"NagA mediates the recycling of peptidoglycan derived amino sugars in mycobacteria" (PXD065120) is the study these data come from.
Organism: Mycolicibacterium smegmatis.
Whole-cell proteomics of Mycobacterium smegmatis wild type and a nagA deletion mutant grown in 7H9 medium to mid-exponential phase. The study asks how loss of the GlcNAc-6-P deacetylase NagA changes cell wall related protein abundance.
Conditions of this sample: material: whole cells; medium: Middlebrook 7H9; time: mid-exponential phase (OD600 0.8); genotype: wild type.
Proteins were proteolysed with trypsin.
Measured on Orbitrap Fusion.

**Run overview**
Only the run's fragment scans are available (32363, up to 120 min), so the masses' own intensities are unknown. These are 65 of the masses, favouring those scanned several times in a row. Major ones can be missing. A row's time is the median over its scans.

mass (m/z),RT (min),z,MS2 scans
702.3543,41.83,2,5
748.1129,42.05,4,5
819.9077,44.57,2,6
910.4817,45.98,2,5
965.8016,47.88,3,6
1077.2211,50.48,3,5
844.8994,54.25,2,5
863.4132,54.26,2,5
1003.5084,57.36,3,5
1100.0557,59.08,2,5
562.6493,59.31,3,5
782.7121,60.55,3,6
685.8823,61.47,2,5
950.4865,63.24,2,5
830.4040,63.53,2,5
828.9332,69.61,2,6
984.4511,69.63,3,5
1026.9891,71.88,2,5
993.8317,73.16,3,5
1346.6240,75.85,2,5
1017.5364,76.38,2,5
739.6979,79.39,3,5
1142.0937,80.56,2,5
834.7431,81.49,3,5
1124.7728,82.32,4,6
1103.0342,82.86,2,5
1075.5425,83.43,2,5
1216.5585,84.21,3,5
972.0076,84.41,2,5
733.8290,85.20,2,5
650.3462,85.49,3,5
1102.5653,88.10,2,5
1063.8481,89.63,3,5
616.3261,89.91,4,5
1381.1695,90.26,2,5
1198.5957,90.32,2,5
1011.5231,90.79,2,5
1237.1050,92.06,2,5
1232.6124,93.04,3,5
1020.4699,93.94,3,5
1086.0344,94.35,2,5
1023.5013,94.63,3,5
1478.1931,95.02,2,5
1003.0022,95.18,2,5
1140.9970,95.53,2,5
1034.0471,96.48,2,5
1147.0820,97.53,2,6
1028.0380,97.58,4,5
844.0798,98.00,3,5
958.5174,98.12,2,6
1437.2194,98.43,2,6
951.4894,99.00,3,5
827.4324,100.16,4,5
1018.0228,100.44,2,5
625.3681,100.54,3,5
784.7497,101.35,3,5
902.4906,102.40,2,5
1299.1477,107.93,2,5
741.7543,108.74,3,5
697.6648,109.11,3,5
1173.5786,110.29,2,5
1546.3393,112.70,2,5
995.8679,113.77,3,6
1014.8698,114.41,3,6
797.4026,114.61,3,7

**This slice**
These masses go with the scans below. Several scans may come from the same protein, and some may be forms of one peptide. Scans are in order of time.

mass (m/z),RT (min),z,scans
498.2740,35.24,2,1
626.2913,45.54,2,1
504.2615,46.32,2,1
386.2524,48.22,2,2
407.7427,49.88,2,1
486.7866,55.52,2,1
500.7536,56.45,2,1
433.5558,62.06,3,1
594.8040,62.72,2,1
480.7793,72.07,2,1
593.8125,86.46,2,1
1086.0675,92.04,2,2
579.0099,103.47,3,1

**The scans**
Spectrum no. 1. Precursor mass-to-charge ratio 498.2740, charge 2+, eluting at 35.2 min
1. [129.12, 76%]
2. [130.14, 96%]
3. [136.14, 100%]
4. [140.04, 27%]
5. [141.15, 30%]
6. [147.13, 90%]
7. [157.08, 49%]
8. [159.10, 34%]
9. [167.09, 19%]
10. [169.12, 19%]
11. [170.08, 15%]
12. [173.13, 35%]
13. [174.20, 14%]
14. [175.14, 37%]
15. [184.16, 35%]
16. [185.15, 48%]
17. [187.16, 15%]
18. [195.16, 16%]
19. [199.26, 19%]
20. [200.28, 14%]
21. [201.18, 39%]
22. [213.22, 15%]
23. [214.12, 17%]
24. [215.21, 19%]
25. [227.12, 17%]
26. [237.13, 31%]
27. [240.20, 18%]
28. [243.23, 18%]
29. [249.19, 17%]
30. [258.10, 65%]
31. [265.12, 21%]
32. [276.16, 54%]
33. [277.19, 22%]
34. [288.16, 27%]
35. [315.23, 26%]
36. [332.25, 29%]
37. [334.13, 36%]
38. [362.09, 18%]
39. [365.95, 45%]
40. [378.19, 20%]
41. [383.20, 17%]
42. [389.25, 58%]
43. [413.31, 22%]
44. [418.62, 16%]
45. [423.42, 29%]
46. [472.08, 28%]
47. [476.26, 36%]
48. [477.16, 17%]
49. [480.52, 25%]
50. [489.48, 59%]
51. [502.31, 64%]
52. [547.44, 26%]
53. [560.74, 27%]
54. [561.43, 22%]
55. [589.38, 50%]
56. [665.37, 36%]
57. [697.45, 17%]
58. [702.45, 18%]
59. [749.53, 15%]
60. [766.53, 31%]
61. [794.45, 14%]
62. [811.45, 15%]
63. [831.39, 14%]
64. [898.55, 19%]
What each peak is:
mz,ion
276.16,y2 +EK
389.25,y3 +L
502.31,y4 +L
665.37,y5 +Y
Sequence: QTTYLLEK (confidence 90%)
Protein: Endoribonuclease L-PSP family protein (MSMEG_6875, A0R7D9)

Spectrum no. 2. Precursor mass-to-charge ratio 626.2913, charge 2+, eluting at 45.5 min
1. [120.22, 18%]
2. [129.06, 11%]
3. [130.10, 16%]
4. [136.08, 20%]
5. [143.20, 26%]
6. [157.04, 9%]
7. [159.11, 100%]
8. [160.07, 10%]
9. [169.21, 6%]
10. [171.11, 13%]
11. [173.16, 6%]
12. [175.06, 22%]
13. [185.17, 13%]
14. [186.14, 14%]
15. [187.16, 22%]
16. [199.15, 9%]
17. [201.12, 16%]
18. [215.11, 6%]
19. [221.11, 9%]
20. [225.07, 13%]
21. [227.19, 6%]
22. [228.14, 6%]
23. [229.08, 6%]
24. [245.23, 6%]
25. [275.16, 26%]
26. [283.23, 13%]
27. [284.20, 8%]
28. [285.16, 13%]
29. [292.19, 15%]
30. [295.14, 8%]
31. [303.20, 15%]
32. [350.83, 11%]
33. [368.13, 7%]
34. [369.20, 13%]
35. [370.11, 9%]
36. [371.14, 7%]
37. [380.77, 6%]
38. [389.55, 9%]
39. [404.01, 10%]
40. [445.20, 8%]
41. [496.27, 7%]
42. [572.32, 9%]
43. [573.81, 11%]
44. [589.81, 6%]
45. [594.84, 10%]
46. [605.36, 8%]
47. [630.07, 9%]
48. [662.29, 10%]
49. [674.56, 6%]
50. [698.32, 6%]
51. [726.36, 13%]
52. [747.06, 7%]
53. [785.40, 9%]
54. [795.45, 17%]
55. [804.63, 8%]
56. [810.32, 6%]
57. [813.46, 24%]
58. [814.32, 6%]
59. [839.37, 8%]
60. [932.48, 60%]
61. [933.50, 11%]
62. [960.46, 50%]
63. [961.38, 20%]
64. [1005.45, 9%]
What each peak is:
mz,ion
285.16,b2 +RQ
496.27,b4 +PN
726.36,b6 +TE
960.46,b8 +SF
Sequence: RQPNTESFWS (confidence 90%)
Protein: 1,4-Dihydroxy-2-naphthoate synthase (MSMEI_4015, I7FP41)

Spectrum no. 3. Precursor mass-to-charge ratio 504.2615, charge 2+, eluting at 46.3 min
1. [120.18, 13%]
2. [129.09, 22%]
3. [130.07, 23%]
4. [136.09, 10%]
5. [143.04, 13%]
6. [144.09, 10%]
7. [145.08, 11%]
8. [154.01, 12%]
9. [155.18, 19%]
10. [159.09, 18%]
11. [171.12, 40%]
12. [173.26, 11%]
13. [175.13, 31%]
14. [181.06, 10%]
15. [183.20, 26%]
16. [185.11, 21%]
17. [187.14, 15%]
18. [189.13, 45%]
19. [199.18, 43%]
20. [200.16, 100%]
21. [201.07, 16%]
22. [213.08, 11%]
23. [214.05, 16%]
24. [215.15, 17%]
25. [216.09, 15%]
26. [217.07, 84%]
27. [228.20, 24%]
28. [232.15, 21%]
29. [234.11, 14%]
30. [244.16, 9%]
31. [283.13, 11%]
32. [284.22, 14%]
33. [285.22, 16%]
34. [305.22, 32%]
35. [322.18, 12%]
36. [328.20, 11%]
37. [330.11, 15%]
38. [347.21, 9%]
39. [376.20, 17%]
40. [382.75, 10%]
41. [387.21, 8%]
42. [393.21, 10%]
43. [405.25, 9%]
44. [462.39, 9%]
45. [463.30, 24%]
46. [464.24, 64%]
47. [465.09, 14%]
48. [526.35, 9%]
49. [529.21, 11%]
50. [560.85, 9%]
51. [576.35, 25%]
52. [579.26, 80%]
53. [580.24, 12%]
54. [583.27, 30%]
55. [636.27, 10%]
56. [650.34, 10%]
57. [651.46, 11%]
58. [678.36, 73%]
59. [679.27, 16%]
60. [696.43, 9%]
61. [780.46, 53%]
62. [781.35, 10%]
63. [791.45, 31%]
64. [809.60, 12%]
What each peak is:
mz,ion
322.18,y2 +FR
393.21,y3 +A
678.36,y6 +VDA
791.45,y7 +I
376.20,y3-NH3
387.21,y7-H2O++
Sequence: SEIVDAAFR (confidence 90%)
Protein: Transcriptional regulator, TetR family (MSMEI_0999, I7FAZ6)

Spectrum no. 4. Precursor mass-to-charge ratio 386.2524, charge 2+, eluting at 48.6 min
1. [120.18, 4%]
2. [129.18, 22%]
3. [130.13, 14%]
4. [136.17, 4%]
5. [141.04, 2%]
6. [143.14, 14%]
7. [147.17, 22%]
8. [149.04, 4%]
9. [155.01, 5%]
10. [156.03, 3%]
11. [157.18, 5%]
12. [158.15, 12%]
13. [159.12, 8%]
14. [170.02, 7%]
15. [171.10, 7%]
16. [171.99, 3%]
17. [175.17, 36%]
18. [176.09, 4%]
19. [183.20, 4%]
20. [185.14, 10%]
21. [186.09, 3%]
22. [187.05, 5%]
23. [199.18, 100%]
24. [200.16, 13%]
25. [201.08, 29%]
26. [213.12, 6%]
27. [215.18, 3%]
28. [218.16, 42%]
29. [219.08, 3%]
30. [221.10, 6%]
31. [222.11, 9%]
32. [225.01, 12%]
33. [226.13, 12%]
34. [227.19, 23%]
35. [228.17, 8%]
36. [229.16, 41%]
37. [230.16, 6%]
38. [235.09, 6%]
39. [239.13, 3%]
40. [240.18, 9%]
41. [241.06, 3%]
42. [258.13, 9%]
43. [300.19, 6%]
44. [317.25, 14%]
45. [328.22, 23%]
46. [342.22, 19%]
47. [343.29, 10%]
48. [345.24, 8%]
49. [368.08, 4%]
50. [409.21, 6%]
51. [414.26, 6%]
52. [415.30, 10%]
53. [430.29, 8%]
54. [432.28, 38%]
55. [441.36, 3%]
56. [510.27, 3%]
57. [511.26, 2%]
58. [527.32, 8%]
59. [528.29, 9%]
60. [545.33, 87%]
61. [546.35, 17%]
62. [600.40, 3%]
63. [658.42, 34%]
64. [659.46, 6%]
What each peak is:
mz,ion
430.29,y4
545.33,y5 +D
658.42,y6 +L
300.19,y3-NH3
527.32,y5-H2O
528.29,y5-NH3
199.18,a2
Sequence: LLDLVAK (confidence 99%)
Protein: Alpha-methylacyl-CoA racemase (far, I7G8P8)

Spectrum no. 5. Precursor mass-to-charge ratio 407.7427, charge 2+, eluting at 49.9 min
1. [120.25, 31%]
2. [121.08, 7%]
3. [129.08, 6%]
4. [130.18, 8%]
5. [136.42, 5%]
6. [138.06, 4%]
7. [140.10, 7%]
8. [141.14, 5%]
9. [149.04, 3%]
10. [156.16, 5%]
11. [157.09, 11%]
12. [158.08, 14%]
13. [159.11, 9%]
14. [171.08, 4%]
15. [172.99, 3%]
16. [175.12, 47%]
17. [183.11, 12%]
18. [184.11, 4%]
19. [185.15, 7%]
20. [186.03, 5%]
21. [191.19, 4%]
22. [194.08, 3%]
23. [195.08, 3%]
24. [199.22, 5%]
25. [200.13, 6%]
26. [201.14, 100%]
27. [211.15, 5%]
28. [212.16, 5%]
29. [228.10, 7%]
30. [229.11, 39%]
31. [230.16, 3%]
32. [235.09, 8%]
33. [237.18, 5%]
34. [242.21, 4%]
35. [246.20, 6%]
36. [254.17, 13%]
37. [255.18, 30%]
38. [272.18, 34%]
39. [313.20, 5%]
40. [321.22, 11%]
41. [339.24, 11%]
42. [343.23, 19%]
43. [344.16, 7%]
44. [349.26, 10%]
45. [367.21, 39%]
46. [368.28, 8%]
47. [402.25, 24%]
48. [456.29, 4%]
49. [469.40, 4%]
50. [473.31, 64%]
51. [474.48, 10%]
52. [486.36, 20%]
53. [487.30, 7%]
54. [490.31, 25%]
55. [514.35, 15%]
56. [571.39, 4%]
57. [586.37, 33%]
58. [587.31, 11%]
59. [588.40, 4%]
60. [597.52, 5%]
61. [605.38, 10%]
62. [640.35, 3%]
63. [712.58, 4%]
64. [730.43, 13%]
What each peak is:
mz,ion
175.12,y1 +R
402.25,y4 +GVA
586.37,y6 +LA
640.35,b7
Sequence: DLLAGVAR (confidence 90%)
Protein: ECF RNA polymerase sigma factor SigH (sigH, A0QTP2)

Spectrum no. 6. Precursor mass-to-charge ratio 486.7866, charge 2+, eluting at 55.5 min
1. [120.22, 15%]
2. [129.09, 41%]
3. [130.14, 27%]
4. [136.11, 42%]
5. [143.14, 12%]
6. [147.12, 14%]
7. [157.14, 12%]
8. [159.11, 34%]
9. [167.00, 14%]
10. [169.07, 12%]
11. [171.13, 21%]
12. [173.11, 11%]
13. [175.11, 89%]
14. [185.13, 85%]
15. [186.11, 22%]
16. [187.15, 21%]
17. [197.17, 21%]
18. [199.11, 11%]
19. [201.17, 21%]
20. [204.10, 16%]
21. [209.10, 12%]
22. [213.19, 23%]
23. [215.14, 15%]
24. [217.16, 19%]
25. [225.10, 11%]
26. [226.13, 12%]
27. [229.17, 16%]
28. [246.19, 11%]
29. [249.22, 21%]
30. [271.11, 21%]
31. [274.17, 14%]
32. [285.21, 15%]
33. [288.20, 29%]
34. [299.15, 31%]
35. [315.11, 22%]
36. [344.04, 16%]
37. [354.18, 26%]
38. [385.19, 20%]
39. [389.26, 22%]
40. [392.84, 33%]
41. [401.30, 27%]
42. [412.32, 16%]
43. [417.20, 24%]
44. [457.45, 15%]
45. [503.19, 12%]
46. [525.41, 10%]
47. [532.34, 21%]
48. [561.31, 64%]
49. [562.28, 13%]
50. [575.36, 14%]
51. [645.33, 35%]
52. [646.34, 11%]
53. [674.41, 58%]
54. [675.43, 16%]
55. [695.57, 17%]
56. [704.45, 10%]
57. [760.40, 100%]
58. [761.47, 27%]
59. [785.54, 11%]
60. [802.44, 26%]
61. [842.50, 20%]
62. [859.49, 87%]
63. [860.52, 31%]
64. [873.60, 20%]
What each peak is:
mz,ion
288.20,y2 +LR
401.30,y3 +L
561.31,y4 +C[Carbamidomethyl]
674.41,y5 +L
802.44,y6 +Q
859.49,y7 +G
Sequence: IGQLC[Carbamidomethyl]LLR (confidence 99%)
Protein: dCTP deaminase, dUMP-forming (dcd, A0QQ98)

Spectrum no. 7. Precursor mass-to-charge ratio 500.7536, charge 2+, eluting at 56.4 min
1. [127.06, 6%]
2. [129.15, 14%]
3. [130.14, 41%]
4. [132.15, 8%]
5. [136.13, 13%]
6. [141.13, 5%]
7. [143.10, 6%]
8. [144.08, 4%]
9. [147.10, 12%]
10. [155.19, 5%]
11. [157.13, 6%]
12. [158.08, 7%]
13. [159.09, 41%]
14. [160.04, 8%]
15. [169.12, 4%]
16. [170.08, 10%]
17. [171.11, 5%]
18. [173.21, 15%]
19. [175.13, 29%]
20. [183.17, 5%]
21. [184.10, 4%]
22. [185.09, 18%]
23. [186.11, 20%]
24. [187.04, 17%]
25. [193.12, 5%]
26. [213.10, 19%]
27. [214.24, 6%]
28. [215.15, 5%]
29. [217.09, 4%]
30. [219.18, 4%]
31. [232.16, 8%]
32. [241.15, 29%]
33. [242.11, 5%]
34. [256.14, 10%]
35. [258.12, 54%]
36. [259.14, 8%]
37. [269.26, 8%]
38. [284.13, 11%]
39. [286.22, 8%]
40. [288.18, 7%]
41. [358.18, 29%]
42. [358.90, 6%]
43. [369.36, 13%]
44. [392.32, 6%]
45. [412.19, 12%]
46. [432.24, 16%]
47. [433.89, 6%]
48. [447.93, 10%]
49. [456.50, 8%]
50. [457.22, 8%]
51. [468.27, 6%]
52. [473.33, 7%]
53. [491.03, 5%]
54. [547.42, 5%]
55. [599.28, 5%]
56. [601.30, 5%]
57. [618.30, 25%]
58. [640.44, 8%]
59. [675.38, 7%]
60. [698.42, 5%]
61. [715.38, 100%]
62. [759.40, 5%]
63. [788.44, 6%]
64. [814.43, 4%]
What each peak is:
mz,ion
618.30,y4
715.38,y5 +P
358.18,y5++
814.43,y6 +V
412.19,internal PWQ
159.09,imm. W
Sequence: WVPWQER (confidence 99%)
Protein: DUF3027 domain-containing protein (MSMEG_5691, A0R436)

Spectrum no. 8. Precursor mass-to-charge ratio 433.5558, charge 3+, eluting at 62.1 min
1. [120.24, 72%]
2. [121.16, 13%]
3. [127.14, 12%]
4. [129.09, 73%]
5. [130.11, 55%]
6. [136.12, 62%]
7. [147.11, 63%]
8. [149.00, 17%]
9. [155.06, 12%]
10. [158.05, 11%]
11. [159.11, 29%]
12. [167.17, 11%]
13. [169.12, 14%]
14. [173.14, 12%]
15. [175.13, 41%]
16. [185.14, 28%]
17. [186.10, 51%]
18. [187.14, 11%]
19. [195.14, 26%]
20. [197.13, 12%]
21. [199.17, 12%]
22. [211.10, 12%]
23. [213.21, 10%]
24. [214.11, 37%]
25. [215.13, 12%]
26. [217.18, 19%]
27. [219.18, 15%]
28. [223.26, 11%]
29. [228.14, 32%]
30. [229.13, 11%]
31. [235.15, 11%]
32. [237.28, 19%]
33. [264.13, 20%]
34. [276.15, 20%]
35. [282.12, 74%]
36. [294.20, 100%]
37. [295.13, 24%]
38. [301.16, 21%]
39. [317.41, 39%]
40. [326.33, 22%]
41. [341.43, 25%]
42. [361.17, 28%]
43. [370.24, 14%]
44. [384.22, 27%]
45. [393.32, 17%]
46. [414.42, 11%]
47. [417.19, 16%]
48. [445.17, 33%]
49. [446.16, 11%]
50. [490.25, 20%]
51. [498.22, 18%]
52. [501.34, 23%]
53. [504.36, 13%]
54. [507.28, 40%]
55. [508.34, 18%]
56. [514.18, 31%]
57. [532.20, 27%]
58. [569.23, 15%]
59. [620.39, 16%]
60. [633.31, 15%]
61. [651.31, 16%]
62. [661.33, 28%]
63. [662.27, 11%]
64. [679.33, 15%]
What each peak is:
mz,ion
147.11,y1 +K
197.13,y3++ +VF
507.28,y4 +N
384.22,y6++ +FL
282.12,b3 +SGH
445.17,b4 +Y
532.20,b5 +S
490.25,y4-NH3
Sequence: SGHYSFLNVFK (confidence 99%)
Protein: Decaprenylphosphoryl-beta-D-ribose oxidase (dprE1, A0R607)

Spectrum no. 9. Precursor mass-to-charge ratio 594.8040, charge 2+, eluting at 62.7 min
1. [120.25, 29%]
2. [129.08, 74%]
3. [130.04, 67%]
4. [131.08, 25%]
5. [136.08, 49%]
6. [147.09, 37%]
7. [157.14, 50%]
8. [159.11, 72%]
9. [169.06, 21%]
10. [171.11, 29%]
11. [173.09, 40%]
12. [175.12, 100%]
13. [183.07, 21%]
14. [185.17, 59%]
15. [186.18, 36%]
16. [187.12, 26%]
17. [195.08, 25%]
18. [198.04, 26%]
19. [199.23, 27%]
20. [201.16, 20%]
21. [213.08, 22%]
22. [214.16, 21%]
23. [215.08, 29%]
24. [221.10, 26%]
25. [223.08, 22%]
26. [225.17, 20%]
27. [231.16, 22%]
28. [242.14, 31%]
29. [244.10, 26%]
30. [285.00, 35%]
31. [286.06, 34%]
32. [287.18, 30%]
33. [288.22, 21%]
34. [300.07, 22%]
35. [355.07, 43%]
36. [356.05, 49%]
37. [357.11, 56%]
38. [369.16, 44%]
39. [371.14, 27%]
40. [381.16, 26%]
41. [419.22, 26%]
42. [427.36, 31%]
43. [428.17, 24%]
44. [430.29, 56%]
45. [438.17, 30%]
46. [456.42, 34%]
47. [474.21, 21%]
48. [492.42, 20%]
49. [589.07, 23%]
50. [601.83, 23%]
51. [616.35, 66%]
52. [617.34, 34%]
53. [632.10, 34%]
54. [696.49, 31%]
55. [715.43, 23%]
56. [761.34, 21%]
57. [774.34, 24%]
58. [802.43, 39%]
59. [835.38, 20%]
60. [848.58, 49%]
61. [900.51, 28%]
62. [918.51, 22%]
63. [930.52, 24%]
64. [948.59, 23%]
What each peak is:
mz,ion
175.12,y1 +R
430.29,y4 +AAL
616.35,y5 +W
715.43,y6 +V
802.43,y7 +S
930.52,y8 +Q
617.34,y5 iso1
Sequence: EEQSVWAALR (confidence 90%)
Protein: Integral membrane sulfate transporter (MSMEI_1412, I7F8J9)

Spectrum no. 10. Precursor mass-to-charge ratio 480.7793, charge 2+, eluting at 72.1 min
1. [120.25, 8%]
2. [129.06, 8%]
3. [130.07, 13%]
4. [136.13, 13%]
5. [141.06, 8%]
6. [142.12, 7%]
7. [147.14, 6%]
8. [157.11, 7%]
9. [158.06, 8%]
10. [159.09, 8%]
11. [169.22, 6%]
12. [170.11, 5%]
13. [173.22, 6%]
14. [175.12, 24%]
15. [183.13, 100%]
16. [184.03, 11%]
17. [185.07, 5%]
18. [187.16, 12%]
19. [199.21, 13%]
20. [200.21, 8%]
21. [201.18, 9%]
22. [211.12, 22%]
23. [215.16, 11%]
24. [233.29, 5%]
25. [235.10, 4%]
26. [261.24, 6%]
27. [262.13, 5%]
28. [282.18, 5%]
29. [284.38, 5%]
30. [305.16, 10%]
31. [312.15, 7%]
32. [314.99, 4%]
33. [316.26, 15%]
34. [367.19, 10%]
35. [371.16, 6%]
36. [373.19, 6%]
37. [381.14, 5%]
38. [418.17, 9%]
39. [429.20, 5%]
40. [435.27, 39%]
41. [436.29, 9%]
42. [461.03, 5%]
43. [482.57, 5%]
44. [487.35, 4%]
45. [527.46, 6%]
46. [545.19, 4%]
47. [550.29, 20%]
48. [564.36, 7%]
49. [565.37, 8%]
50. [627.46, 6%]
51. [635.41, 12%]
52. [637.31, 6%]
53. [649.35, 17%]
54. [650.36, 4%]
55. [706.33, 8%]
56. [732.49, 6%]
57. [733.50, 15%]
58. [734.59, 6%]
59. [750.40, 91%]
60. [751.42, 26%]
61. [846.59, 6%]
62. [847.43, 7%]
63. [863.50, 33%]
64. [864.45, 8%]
What each peak is:
mz,ion
175.12,y1 +R
435.27,y3 +LF
550.29,y4 +D
649.35,y5 +V
750.40,y6 +T
863.50,y7 +I
305.16,y2-NH3
367.19,y6-NH3++
650.36,y5 iso1
Sequence: PITVDLFR (confidence 99%)
Protein: Uncharacterized protein (MSMEI_2439, I7G066)

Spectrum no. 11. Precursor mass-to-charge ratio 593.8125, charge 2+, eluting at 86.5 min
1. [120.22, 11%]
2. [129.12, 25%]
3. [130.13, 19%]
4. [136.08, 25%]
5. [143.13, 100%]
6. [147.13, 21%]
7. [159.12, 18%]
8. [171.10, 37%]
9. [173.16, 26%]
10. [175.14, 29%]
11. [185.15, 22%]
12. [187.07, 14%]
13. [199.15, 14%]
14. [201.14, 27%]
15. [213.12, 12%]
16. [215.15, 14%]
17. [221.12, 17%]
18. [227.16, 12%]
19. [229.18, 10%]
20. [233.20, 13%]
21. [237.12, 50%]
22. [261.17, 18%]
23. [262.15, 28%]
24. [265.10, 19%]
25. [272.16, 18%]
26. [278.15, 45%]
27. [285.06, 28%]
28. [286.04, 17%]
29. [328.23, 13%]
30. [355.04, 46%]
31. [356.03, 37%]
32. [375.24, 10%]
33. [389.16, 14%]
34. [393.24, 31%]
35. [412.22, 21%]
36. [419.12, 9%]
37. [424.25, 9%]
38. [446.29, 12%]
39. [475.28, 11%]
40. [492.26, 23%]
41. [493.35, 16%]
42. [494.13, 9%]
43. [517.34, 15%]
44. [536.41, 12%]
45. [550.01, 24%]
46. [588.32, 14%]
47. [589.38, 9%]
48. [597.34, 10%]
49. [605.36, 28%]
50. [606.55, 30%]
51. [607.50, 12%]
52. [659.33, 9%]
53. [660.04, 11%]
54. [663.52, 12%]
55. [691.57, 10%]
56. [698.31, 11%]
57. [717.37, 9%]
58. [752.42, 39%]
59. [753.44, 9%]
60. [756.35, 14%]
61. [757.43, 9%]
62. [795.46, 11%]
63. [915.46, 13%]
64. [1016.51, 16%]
What each peak is:
mz,ion
278.15,y2 +MK
492.26,y4 +VD
752.42,y6 +FL
915.46,y7 +Y
1016.51,y8 +T
272.16,b3 +GIT
588.32,y5-NH3
Sequence: GITYFLVDMK (confidence 90%)
Protein: Acyl-CoA dehydrogenase (MSMEG_6041, A0R527)

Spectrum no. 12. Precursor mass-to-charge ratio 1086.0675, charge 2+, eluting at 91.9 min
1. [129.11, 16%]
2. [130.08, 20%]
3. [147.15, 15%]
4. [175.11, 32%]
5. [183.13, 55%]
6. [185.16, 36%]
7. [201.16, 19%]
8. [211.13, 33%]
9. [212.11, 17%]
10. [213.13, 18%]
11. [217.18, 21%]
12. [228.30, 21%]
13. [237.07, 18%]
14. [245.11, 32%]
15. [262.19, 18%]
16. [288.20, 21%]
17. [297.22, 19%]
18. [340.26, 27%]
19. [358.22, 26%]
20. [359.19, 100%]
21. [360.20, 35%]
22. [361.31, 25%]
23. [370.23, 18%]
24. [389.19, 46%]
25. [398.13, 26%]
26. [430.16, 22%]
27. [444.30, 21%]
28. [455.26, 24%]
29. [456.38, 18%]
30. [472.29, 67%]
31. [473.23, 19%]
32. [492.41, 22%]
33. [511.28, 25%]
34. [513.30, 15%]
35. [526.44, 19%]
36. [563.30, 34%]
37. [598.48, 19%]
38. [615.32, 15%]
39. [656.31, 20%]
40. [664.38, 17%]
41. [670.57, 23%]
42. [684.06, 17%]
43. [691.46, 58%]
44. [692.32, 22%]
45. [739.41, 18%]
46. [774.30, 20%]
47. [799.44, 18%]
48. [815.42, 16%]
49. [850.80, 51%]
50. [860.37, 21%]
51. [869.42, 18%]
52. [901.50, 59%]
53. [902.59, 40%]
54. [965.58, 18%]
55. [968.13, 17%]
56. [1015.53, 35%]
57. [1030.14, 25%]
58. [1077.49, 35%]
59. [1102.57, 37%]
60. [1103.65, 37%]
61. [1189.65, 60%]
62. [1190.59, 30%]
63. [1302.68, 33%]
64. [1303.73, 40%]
What each peak is:
mz,ion
288.20,y2 +IR
563.30,y5 +SGM
901.50,y9
1015.53,y10 +N
1102.57,y11 +S
1302.68,y13 +LS
358.22,b3 +IPF
869.42,b9
Sequence: IPFNPSGGVLSSNPIGASGMIR (confidence 90%)
Protein: Acetyl-CoA acetyltransferase (MSMEG_5923, A0R4R1)

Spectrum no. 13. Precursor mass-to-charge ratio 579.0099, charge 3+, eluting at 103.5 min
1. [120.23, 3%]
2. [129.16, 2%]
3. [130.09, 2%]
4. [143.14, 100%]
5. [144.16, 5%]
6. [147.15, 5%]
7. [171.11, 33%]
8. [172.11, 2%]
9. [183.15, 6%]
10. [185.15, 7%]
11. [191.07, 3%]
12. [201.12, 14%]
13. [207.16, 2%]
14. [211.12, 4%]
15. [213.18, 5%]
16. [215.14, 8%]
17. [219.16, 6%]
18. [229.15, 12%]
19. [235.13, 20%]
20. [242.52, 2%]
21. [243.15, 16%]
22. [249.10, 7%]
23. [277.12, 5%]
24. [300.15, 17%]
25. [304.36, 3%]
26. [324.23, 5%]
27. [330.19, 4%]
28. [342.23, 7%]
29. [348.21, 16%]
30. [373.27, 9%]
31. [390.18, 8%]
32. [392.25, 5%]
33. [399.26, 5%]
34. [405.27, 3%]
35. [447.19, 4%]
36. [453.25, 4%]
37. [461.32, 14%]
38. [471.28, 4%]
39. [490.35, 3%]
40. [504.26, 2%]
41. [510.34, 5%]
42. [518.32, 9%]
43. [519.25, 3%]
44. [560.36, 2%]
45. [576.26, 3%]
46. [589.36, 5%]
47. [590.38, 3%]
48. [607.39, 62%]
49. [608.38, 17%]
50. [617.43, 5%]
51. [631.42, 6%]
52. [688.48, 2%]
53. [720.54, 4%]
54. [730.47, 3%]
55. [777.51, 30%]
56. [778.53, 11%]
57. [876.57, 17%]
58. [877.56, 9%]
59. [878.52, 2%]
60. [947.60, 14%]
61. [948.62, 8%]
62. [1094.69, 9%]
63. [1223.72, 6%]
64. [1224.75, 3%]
What each peak is:
mz,ion
373.27,y3 +LLK
510.34,y4 +H
607.39,y5 +P
777.51,y7 +GI
876.57,y8 +V
947.60,y9 +A
1094.69,y10 +F
1223.72,y11 +E
171.11,b2 +GI
300.15,b3 +E
130.09,y1-NH3
590.38,y5-NH3
Sequence: GIEVIEFAVGIPHLLK (confidence 99%)
Protein: methylmalonate-semialdehyde dehydrogenase (CoA acylating) (mmsA, I7F8Q0)

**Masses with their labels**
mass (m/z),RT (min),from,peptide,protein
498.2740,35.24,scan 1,QTTYLLEK,Endoribonuclease L-PSP family protein (A0R7D9)
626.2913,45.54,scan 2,RQPNTESFWS,"1,4-Dihydroxy-2-naphthoate synthase (I7FP41)"
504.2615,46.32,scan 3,SEIVDAAFR,"Transcriptional regulator, TetR family (I7FAZ6)"
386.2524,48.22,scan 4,LLDLVAK,far
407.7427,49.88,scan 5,DLLAGVAR,sigH
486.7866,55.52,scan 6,IGQLC[Carbamidomethyl]LLR,dcd
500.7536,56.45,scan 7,WVPWQER,DUF3027 domain-containing protein (A0R436)
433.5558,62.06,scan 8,SGHYSFLNVFK,dprE1
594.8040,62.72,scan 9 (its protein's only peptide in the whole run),EEQSVWAALR,Integral membrane sulfate transporter (I7F8J9) (rests on one peptide)
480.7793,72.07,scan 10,PITVDLFR,Uncharacterized protein (I7G066)
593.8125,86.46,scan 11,GITYFLVDMK,Acyl-CoA dehydrogenase (A0R527)
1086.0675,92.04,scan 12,IPFNPSGGVLSSNPIGASGMIR,Acetyl-CoA acetyltransferase (A0R4R1)
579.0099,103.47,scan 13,GIEVIEFAVGIPHLLK,mmsA